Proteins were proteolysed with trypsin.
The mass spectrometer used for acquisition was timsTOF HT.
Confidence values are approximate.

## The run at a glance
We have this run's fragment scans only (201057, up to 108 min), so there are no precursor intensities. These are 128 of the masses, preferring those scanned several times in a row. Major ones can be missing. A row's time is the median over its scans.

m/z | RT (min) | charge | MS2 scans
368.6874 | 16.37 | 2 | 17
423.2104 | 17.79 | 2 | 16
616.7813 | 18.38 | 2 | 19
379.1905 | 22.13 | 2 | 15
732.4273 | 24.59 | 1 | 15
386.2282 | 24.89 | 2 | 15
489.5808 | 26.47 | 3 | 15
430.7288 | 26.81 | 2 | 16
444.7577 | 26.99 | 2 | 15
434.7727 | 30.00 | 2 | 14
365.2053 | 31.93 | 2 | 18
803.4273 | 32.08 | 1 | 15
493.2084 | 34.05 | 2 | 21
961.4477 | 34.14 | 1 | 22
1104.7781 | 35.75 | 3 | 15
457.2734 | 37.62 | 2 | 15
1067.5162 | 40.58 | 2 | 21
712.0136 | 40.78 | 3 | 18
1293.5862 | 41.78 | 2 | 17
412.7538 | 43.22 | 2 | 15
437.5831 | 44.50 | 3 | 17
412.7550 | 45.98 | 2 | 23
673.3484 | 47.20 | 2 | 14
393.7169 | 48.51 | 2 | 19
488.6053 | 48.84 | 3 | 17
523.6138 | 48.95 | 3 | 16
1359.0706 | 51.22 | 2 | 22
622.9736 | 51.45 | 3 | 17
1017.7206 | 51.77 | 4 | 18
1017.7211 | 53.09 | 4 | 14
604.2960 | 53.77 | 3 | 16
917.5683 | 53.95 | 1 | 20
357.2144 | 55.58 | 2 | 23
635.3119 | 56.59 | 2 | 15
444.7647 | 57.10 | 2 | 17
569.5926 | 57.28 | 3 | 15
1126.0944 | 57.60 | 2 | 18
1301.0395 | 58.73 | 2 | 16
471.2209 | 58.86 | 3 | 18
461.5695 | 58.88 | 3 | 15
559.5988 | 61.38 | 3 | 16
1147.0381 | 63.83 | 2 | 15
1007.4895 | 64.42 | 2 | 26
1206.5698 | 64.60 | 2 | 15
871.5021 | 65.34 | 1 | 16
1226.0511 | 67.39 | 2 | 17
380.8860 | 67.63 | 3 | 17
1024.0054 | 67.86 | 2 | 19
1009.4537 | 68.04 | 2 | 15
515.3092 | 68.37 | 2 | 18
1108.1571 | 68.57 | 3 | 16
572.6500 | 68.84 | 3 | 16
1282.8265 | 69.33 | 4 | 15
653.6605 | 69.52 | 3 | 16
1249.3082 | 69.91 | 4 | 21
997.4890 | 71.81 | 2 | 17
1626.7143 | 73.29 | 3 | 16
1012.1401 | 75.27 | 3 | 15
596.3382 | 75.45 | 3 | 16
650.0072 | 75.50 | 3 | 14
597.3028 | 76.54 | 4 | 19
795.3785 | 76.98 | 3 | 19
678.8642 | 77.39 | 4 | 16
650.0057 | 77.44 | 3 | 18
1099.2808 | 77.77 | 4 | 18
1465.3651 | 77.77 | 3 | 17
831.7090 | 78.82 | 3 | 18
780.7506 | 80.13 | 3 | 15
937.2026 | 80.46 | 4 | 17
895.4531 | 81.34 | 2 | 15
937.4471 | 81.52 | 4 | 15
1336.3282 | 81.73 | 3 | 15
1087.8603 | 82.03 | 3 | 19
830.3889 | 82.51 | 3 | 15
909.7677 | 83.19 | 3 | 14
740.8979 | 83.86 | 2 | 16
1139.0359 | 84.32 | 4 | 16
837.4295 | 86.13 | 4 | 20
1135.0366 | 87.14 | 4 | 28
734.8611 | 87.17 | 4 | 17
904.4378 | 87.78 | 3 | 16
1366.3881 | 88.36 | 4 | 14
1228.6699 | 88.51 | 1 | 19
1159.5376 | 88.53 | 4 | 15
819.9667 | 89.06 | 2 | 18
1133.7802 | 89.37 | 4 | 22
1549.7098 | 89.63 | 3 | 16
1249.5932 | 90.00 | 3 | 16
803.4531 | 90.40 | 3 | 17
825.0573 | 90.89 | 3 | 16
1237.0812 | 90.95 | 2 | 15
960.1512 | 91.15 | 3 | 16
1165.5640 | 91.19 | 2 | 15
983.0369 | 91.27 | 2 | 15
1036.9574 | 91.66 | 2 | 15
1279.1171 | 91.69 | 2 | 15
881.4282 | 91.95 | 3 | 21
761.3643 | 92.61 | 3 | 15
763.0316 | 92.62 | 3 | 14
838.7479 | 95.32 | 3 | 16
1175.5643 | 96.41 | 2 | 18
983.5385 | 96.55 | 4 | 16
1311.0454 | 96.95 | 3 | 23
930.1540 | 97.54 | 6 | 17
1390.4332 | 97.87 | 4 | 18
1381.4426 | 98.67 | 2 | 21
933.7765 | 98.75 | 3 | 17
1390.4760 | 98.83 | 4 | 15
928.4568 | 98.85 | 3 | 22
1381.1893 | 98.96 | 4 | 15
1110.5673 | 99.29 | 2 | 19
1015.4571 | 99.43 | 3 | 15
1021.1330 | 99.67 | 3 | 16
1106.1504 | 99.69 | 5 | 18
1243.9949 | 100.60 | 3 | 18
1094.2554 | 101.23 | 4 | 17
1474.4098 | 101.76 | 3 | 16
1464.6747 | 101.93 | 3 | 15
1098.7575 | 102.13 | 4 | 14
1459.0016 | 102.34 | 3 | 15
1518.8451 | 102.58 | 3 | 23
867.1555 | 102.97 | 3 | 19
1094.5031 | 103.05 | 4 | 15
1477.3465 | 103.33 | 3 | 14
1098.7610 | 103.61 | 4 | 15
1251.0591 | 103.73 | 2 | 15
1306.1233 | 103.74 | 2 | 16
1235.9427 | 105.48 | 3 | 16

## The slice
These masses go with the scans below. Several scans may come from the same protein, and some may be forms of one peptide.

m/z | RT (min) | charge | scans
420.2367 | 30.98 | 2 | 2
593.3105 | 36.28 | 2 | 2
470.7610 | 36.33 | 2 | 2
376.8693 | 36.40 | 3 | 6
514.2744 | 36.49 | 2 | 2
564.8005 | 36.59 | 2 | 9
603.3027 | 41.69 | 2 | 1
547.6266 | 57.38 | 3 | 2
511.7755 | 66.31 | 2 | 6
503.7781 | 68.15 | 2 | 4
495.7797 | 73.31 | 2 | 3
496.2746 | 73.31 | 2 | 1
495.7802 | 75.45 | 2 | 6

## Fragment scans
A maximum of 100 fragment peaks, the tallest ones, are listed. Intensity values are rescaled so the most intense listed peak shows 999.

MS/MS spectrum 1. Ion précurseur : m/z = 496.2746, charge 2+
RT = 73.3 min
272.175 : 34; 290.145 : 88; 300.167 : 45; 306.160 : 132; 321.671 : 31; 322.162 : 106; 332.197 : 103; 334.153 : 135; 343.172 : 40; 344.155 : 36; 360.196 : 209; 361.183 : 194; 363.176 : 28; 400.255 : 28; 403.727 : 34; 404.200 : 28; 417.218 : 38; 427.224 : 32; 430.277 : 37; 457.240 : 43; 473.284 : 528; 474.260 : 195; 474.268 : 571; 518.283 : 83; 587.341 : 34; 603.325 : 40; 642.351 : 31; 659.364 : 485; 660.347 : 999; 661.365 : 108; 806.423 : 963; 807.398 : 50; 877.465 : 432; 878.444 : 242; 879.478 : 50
Sequences that fit:
- LAFWIAN(+0.98)R - 0.95
Source protein: Uncharacterized protein (A0A6M4B9T0, Pseudomonas phage Epa15)
Labelled peaks:
- 290.145: y2
- 322.162: y5-NH3++
- 332.197: b3
- 343.172: y3-H2O
- 344.155: y3-NH3
- 361.183: y3
- 457.240: y4-NH3
- 474.268: y4
- 518.283: b4
- 660.347: y5
- 878.444: y7

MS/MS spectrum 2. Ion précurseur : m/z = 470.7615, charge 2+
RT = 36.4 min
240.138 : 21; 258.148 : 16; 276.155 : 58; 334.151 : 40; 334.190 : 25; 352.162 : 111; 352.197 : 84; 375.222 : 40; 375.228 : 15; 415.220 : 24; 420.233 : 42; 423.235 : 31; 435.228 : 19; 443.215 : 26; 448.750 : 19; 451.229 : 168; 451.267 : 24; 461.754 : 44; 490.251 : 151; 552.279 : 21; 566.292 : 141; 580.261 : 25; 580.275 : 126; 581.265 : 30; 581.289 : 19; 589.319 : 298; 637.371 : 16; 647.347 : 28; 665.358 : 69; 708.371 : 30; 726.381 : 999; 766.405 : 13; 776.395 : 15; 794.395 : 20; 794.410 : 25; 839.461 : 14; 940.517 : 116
Sequences that fit:
- TIHVDVEK - 0.99
Source protein: Uncharacterized protein (A0A6M4B9T0, Pseudomonas phage Epa15)
Labelled peaks:
- 258.148: y2-H2O
- 276.155: y2
- 334.190: b3-H2O
- 352.162: internal-HVD
- 352.197: b3
- 375.222: y3
- 420.233: y7++
- 443.215: internal-VDVE
- 451.229: internal-HVDV
- 451.267: b4
- 461.754: precursor-H2O++
- 490.251: y4
- 566.292: b5
- 589.319: y5
- 647.347: b6-H2O
- 665.358: b6
- 708.371: y6-H2O
- 726.381: y6
- 766.405: a7
- 776.395: b7-H2O
- 794.410: b7
- 839.461: y7

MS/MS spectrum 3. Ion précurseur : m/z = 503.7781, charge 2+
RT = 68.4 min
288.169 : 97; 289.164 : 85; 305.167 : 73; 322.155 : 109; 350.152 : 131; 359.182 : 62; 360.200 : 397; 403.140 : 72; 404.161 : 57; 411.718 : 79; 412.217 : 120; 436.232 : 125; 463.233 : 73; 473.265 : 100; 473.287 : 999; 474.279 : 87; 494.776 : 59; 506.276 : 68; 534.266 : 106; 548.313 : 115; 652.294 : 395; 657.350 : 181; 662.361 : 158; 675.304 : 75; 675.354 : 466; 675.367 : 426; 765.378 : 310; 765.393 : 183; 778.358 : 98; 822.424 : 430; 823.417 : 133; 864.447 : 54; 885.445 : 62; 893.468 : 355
Sequences that fit:
- LAFW(+15.99)IANR - 0.90
Source protein: Uncharacterized protein (A0A6M4B9T0, Pseudomonas phage Epa15)
Labelled peaks:
- 289.164: y2
- 322.155: internal-FW(+15.99)-CO
- 350.152: internal-FW(+15.99)
- 360.200: y3
- 411.718: y6++
- 463.233: internal-FW(+15.99)I
- 473.287: y4
- 494.776: precursor-H2O++
- 506.276: a4
- 534.266: b4
- 675.354: y5
- 822.424: y6
- 893.468: y7

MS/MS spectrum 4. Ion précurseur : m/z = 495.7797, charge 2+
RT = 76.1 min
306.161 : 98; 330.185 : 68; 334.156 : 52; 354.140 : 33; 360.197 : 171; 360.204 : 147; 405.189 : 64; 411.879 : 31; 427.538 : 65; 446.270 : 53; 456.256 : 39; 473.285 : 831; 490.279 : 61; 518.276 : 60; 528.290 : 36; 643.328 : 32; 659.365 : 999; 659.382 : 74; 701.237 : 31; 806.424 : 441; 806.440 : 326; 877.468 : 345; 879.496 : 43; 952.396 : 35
Compared with scan 1, the neutral mass is about 0.99 Da lighter. Recurring here: scan 1's b4. Moved by the same mass: that scan's y3 to 360.197, y4 to 473.285, y5 to 659.365, y7 to 877.468.
Sequences that fit:
- LAFWIANR - 0.99
Source protein: Uncharacterized protein (A0A6M4B9T0, Pseudomonas phage Epa15)
Labelled peaks:
- 306.161: internal-FW-CO
- 330.185: y5++
- 334.156: internal-FW
- 360.197: y3
- 405.189: internal-AFW
- 456.256: y4-NH3
- 473.285: y4
- 490.279: a4
- 518.276: b4
- 659.365: y5
- 806.424: y6
- 877.468: y7

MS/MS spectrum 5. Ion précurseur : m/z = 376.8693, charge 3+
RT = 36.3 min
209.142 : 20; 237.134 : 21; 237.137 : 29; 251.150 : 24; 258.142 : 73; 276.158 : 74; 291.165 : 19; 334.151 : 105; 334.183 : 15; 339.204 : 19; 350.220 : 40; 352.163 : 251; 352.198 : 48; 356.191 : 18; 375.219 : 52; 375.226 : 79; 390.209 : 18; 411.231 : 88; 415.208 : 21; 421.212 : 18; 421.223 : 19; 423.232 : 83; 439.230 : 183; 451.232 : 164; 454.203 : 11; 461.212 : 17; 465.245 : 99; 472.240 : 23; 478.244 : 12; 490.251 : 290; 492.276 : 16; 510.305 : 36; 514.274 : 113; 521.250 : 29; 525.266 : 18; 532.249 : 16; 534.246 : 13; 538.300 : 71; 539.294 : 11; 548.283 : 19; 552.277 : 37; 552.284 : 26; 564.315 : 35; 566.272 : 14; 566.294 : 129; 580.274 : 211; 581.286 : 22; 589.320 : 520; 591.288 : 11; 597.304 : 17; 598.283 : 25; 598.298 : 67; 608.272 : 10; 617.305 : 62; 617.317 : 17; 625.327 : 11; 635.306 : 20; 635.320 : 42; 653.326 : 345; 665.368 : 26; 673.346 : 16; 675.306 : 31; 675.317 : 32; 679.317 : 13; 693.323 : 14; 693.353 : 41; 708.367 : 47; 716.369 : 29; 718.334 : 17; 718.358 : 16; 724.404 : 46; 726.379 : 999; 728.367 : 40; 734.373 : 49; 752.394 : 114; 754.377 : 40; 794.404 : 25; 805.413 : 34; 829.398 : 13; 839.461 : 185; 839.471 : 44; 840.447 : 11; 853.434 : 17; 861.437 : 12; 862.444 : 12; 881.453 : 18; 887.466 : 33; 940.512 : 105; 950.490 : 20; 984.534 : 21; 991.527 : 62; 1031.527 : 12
Against scan 2, the neutral mass is about 188.08 Da heavier. Shared peaks include scan 2's y2, y3, y4, y5, y6 and y7. Moved by the same mass, divided by the ion's charge: scan 2's b5 to 754.377 (b7 here), b6 to 853.434 (b8 here), y7++ to 514.274 (y9++ here).
Sequences that fit:
- TSTIHVDVEK - 0.99
Source protein: Uncharacterized protein (A0A6M4B9T0, Pseudomonas phage Epa15)
Labelled peaks:
- 237.134: internal-HV
- 251.150: internal-IH
- 258.142: y2-H2O
- 276.158: y2
- 350.220: internal-IHV
- 352.163: internal-HVD
- 352.198: internal-TIH
- 375.226: y3
- 411.231: y7-H2O++
- 439.230: internal-STIH
- 451.232: internal-HVDV
- 465.245: internal-IHVD
- 472.240: y4-H2O
- 490.251: y4
- 514.274: y9++
- 589.320: y5
- 708.367: y6-H2O
- 726.379: y6
- 754.377: b7
- 839.461: y7
- 853.434: b8
- 940.512: y8

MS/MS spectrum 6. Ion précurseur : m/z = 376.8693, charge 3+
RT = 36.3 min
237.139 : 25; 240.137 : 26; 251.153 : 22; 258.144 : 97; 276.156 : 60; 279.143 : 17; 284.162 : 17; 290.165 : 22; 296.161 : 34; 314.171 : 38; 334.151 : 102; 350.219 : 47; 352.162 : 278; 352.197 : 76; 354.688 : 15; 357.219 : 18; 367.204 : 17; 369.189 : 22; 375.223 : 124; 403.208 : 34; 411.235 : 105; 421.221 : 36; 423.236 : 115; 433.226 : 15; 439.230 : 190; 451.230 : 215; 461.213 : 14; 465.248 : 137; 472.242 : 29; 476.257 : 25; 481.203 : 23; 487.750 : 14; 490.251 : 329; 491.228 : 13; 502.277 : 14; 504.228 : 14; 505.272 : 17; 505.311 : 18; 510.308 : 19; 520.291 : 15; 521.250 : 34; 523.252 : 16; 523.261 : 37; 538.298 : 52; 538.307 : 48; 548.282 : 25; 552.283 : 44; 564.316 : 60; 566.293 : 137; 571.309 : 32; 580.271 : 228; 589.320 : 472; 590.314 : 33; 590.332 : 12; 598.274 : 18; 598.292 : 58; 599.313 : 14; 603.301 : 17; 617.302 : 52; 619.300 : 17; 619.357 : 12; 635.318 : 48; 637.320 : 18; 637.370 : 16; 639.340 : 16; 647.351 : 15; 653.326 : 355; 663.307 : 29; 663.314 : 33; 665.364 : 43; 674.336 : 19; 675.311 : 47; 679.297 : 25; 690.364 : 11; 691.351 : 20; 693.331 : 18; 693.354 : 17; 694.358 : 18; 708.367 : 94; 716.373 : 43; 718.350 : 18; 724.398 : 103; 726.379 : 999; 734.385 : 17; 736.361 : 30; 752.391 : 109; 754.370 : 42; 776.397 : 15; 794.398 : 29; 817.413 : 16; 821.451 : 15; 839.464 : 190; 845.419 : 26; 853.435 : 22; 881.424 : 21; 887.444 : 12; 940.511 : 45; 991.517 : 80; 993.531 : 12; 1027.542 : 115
The same precursor as scan 5 and at about the same time. Shared peaks include scan 5's b8, y2, y3, y4, y5, y6, y7 and y8.
Sequences that fit:
- TSTIHVDVEK - 0.99
Source protein: Uncharacterized protein (A0A6M4B9T0, Pseudomonas phage Epa15)
Labelled peaks:
- 251.153: internal-IH
- 258.144: y2-H2O
- 276.156: y2
- 314.171: internal-VDV
- 350.219: internal-IHV
- 352.162: internal-HVD
- 352.197: internal-TIH
- 354.688: y6-H2O++
- 375.223: y3
- 411.235: y7-H2O++
- 439.230: internal-STIH
- 451.230: internal-HVDV
- 465.248: internal-IHVD
- 472.242: y4-H2O
- 490.251: y4
- 505.272: y9-H2O++
- 571.309: y5-H2O
- 589.320: y5
- 639.340: b6
- 708.367: y6-H2O
- 726.379: y6
- 736.361: b7-H2O
- 754.370: b7
- 821.451: y7-H2O
- 839.464: y7
- 853.435: b8
- 940.511: y8
- 1027.542: y9

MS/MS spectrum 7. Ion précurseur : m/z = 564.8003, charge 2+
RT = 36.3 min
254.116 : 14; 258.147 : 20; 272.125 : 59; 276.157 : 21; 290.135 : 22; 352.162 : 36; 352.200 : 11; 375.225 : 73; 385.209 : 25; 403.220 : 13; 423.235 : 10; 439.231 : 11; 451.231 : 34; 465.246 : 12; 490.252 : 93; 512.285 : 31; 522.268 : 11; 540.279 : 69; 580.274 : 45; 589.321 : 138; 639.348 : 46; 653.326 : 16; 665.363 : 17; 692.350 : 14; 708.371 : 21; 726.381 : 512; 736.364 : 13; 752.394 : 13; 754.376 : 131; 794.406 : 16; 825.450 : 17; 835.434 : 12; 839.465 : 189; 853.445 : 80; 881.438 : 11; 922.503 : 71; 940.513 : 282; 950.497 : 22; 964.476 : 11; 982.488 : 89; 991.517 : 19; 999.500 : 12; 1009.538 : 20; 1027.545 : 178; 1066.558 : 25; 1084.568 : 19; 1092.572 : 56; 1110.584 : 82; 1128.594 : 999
The same neutral mass as scan 5, in a different charge state and at about the same time. The peaks in common include scan 5's b8, y2, y3, y4, y5, y6, y7 and y8.
Sequences that fit:
- TSTIHVDVEK - 0.99
Source protein: Uncharacterized protein (A0A6M4B9T0, Pseudomonas phage Epa15)
Labelled peaks:
- 258.147: y2-H2O
- 272.125: b3-H2O
- 276.157: y2
- 290.135: b3
- 352.162: internal-HVD
- 352.200: internal-TIH
- 375.225: y3
- 385.209: b4-H2O
- 403.220: b4
- 439.231: internal-STIH
- 451.231: internal-HVDV
- 465.246: internal-IHVD
- 490.252: y4
- 512.285: a5
- 522.268: b5-H2O
- 540.279: b5
- 589.321: y5
- 639.348: b6
- 708.371: y6-H2O
- 726.381: y6
- 736.364: b7-H2O
- 754.376: b7
- 825.450: a8
- 835.434: b8-H2O
- 839.465: y7
- 853.445: b8
- 922.503: y8-H2O
- 940.513: y8
- 964.476: b9-H2O
- 982.488: b9
- 1009.538: y9-H2O
- 1027.545: y9
- 1128.594: precursor

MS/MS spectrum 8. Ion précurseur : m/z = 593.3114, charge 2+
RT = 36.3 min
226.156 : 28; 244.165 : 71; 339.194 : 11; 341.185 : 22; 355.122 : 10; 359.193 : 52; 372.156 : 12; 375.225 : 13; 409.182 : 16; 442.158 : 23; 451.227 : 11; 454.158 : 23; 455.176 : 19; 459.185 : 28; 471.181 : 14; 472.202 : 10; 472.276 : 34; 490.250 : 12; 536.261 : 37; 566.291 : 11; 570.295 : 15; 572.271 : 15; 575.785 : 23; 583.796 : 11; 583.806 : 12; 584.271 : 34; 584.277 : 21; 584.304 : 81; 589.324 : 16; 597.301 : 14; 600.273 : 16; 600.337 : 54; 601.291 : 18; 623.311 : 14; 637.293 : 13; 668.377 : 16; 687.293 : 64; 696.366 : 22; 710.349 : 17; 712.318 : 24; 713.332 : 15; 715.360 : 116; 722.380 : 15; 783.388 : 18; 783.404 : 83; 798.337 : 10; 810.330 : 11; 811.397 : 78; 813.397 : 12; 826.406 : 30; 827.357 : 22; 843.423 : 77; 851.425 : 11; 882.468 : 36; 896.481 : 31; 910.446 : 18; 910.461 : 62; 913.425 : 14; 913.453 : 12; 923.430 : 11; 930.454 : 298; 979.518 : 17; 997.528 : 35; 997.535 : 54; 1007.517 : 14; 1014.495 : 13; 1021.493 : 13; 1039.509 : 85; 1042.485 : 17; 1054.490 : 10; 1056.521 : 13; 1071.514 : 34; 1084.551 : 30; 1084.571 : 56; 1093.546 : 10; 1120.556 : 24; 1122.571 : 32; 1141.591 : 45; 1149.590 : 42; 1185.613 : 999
Relative to scan 5, this peptide measures about 57.02 Da heavier. Shared peaks include scan 5's y3, y4 and y5. Moved by the same mass: scan 5's b7 to 811.397, b8 to 910.461, y6 to 783.404, y7 to 896.481, y8 to 997.528.
Sequences that fit:
- TSTIH(+57.02)VDVEK - 0.90
Source protein: Uncharacterized protein (A0A6M4B9T0, Pseudomonas phage Epa15)
Labelled peaks:
- 375.225: y3
- 490.250: y4
- 584.304: precursor-H2O++
- 589.324: y5
- 597.301: b5
- 668.377: a6
- 696.366: b6
- 783.404: y6
- 811.397: b7
- 882.468: a8
- 896.481: y7
- 910.461: b8
- 979.518: y8-H2O
- 997.528: y8
- 1021.493: b9-H2O
- 1039.509: b9
- 1084.571: y9
- 1185.613: precursor

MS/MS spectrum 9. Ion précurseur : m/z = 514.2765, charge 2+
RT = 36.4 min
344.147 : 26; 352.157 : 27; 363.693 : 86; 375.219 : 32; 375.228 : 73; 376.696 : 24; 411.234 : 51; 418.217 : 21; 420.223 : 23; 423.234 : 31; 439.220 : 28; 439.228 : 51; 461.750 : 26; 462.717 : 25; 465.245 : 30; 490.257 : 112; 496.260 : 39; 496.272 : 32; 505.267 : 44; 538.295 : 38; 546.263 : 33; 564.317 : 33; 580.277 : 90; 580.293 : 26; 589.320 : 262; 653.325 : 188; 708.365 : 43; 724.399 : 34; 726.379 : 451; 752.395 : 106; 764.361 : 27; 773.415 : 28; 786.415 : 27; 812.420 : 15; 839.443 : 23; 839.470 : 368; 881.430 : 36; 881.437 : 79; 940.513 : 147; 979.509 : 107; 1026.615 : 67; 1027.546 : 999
Against scan 2, this peptide measures about 87.03 Da heavier. The peaks in common include scan 2's y3, y4, y5, y6 and y7. Shifted by that mass: scan 2's b3 to 439.228 (b4 here), b4 to 538.295 (b5 here), b5 to 653.325 (b6 here), b6 to 752.395 (b7 here), b7 to 881.437 (b8 here).
Sequences that fit:
- STIHVDVEK - 0.99
Source protein: Uncharacterized protein (A0A6M4B9T0, Pseudomonas phage Epa15)
Labelled peaks:
- 344.147: internal-DVE
- 363.693: y6++
- 375.228: y3
- 376.696: b7++
- 411.234: y7-H2O++
- 439.228: b4
- 461.750: y8-H2O++
- 465.245: internal-IHVD
- 490.257: y4
- 505.267: precursor-H2O++
- 538.295: b5
- 589.320: y5
- 653.325: b6
- 708.365: y6-H2O
- 724.399: a7
- 726.379: y6
- 752.395: b7
- 839.470: y7
- 881.437: b8
- 940.513: y8
- 1027.546: precursor

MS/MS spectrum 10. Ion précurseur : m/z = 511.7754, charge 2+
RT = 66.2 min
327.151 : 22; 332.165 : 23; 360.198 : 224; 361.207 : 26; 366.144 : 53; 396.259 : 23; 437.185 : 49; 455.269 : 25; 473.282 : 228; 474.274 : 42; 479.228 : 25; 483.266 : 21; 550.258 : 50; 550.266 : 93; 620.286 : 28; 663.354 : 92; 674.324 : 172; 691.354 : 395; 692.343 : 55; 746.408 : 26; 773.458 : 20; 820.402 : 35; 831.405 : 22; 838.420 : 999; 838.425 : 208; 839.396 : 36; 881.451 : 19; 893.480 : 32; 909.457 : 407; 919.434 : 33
Compared with scan 4, this peptide measures about 31.99 Da heavier. The peaks in common include that scan's y3 and y4. Moved by the same mass: that scan's b4 to 550.266, y5 to 691.354, y6 to 838.420, y7 to 909.457.
Sequences that fit:
- LAFW(+31.99)IANR - 0.90
Source protein: Uncharacterized protein (A0A6M4B9T0, Pseudomonas phage Epa15)
Labelled peaks:
- 360.198: y3
- 366.144: internal-FW(+31.99)
- 437.185: internal-AFW(+31.99)
- 455.269: y4-H2O
- 473.282: y4
- 479.228: internal-FW(+31.99)I
- 550.266: b4
- 663.354: b5
- 674.324: y5-NH3
- 691.354: y5
- 831.405: b7-NH3
- 838.420: y6
- 909.457: y7

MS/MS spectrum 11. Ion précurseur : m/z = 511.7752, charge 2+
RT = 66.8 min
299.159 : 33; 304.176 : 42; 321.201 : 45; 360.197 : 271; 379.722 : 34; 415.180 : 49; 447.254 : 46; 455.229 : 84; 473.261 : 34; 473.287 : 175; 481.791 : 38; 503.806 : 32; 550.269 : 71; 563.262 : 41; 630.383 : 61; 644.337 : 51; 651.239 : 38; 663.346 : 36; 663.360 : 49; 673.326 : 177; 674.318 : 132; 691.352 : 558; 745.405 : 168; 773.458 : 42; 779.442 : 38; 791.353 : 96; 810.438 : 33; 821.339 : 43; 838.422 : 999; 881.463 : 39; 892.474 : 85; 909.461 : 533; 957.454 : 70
Same precursor as scan 10. The peaks in common include that scan's b4, b5, y3, y4, y5, y6 and y7.
Sequences that fit:
- LAFW(+31.99)IANR - 0.90
Source protein: Uncharacterized protein (A0A6M4B9T0, Pseudomonas phage Epa15)
Labelled peaks:
- 360.197: y3
- 455.229: y7++
- 473.287: y4
- 550.269: b4
- 663.346: b5
- 674.318: y5-NH3
- 691.352: y5
- 838.422: y6
- 909.461: y7

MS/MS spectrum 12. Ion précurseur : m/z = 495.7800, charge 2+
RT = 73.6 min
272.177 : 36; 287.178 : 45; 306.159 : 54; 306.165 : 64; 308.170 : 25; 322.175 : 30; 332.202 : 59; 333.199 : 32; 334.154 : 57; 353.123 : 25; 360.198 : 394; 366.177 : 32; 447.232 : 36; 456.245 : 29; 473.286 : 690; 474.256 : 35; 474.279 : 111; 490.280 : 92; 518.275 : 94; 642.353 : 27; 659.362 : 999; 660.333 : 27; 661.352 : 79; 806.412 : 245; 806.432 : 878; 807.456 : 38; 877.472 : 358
The same precursor as scan 4, but 2 min earlier. Shared peaks include scan 4's b4, y3, y4, y5, y6 and y7.
Sequences that fit:
- LAFWIANR - 0.99
Source protein: Uncharacterized protein (A0A6M4B9T0, Pseudomonas phage Epa15)
Labelled peaks:
- 306.159: internal-FW-CO
- 332.202: b3
- 334.154: internal-FW
- 360.198: y3
- 473.286: y4
- 490.280: a4
- 518.275: b4
- 659.362: y5
- 806.432: y6
- 877.472: y7

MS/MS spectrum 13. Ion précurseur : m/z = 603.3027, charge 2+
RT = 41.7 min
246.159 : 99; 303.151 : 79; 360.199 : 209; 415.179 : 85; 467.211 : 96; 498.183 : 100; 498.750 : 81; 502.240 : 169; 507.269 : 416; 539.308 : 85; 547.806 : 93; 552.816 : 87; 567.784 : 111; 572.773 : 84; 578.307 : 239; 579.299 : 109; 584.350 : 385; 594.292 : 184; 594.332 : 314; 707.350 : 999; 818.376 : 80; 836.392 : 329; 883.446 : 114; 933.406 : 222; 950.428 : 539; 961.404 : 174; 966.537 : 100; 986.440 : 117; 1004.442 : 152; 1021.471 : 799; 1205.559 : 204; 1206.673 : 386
Sequences that fit:
- AIANEEAFNAR - 0.99
Source protein: Uncharacterized protein (A0A6M4B9T0, Pseudomonas phage Epa15)
Labelled peaks:
- 246.159: y2
- 360.199: y3
- 467.211: y8-NH3++
- 502.240: y9-H2O++
- 507.269: y4
- 567.784: y10++
- 578.307: y5
- 594.292: precursor-H2O++
- 707.350: y6
- 818.376: y7-H2O
- 836.392: y7
- 933.406: y8-NH3
- 950.428: y8
- 1004.442: y9-NH3
- 1021.471: y9

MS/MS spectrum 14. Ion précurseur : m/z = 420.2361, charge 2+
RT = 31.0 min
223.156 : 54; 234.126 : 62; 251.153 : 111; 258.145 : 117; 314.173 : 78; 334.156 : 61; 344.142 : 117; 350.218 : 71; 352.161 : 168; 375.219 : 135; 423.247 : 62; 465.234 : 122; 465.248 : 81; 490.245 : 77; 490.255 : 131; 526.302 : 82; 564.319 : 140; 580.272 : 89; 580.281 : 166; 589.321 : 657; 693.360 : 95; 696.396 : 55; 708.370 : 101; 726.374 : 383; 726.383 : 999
Relative to scan 2, this peptide measures about 101.05 Da lighter. Recurring here: that scan's y3, y4, y5 and y6. Shifted by that mass: that scan's b3 to 251.153 (b2 here), b4 to 350.218 (b3 here), b5 to 465.248 (b4 here), b6 to 564.319 (b5 here), b7 to 693.360 (b6 here).
Sequences that fit:
- IHVDVEK - 0.99
Source protein: Uncharacterized protein (A0A6M4B9T0, Pseudomonas phage Epa15)
Labelled peaks:
- 223.156: a2
- 251.153: b2
- 258.145: y2-H2O
- 314.173: internal-VDV
- 350.218: b3
- 352.161: internal-HVD
- 375.219: y3
- 465.248: b4
- 490.255: y4
- 564.319: b5
- 589.321: y5
- 693.360: b6
- 708.370: y6-H2O
- 726.374: y6

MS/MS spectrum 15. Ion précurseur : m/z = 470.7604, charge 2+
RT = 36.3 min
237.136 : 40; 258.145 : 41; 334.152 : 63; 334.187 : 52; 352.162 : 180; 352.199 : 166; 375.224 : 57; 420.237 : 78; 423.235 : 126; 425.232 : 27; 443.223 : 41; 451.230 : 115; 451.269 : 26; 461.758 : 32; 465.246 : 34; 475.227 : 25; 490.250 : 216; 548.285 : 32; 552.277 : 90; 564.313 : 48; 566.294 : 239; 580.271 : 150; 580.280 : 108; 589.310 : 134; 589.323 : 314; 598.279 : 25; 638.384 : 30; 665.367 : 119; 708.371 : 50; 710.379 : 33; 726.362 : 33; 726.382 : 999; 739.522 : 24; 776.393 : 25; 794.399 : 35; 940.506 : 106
The same precursor as scan 2 and at about the same time. Recurring here: that scan's b5, b6, b7, y3, y4, y5, y6 and y7++.
Sequences that fit:
- TIHVDVEK - 0.99
Source protein: Uncharacterized protein (A0A6M4B9T0, Pseudomonas phage Epa15)
Labelled peaks:
- 237.136: internal-HV
- 258.145: y2-H2O
- 334.187: b3-H2O
- 352.162: internal-HVD
- 352.199: b3
- 375.224: y3
- 420.237: y7++
- 451.230: internal-HVDV
- 451.269: b4
- 461.758: precursor-H2O++
- 465.246: internal-IHVD
- 490.250: y4
- 548.285: b5-H2O
- 566.294: b5
- 589.323: y5
- 665.367: b6
- 708.371: y6-H2O
- 726.382: y6
- 776.393: b7-H2O
- 794.399: b7

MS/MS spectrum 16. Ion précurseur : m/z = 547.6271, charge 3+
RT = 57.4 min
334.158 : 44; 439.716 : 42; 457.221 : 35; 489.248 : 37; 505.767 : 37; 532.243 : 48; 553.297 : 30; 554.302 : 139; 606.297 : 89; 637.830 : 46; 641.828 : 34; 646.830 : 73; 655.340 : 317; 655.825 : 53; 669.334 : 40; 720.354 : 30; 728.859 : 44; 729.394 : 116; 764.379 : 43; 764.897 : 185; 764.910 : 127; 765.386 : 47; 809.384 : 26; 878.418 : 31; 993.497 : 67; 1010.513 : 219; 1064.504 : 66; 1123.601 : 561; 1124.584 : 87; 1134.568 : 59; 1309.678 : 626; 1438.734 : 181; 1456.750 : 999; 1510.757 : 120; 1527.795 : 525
Against scan 12, the neutral mass is about 650.31 Da heavier. Moved by the same mass: scan 12's y3 to 1010.513 (y9 here), y4 to 1123.601 (y10 here), y5 to 1309.678 (y11 here), y6 to 1456.750 (y12 here), y7 to 1527.795 (y13 here).
Sequences that fit:
- LAFWIANRDNHGVK - 0.99
Source protein: Uncharacterized protein (A0A6M4B9T0, Pseudomonas phage Epa15)
Labelled peaks:
- 334.158: internal-FW
- 505.767: y9++
- 553.297: y10-H2O++
- 554.302: y5
- 646.830: y11-NH3++
- 655.340: y11++
- 669.334: y6
- 720.354: y12-NH3++
- 764.379: y13++
- 993.497: y9-NH3
- 1010.513: y9
- 1123.601: y10
- 1309.678: y11
- 1438.734: y12-H2O
- 1456.750: y12
- 1510.757: y13-NH3
- 1527.795: y13

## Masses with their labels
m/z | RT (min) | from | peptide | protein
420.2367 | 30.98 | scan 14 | IHVDVEK | Uncharacterized protein (A0A6M4B9T0)
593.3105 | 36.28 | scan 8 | TSTIH(+57.02)VDVEK | Uncharacterized protein (A0A6M4B9T0)
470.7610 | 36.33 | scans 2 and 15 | TIHVDVEK | Uncharacterized protein (A0A6M4B9T0)
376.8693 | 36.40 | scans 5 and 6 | TSTIHVDVEK | Uncharacterized protein (A0A6M4B9T0)
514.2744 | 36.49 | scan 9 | STIHVDVEK | Uncharacterized protein (A0A6M4B9T0)
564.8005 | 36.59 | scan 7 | TSTIHVDVEK | Uncharacterized protein (A0A6M4B9T0)
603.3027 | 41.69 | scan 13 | AIANEEAFNAR | Uncharacterized protein (A0A6M4B9T0)
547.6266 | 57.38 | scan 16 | LAFWIANRDNHGVK | Uncharacterized protein (A0A6M4B9T0)
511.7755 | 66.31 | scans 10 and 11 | LAFW(+31.99)IANR | Uncharacterized protein (A0A6M4B9T0)
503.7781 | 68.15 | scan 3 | LAFW(+15.99)IANR | Uncharacterized protein (A0A6M4B9T0)
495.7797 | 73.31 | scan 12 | LAFWIANR | Uncharacterized protein (A0A6M4B9T0)
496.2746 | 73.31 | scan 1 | LAFWIAN(+0.98)R | Uncharacterized protein (A0A6M4B9T0)
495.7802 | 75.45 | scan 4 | LAFWIANR | Uncharacterized protein (A0A6M4B9T0)

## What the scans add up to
- Scans 1, 2, 3, 4, 5, 6, 7, 8, 9, 10, 11, 12, 13, 14, 15 and 16: 7 peptides of Uncharacterized protein (A0A6M4B9T0, Pseudomonas phage Epa15). These scans cover residues 306-340 of its 765 residues.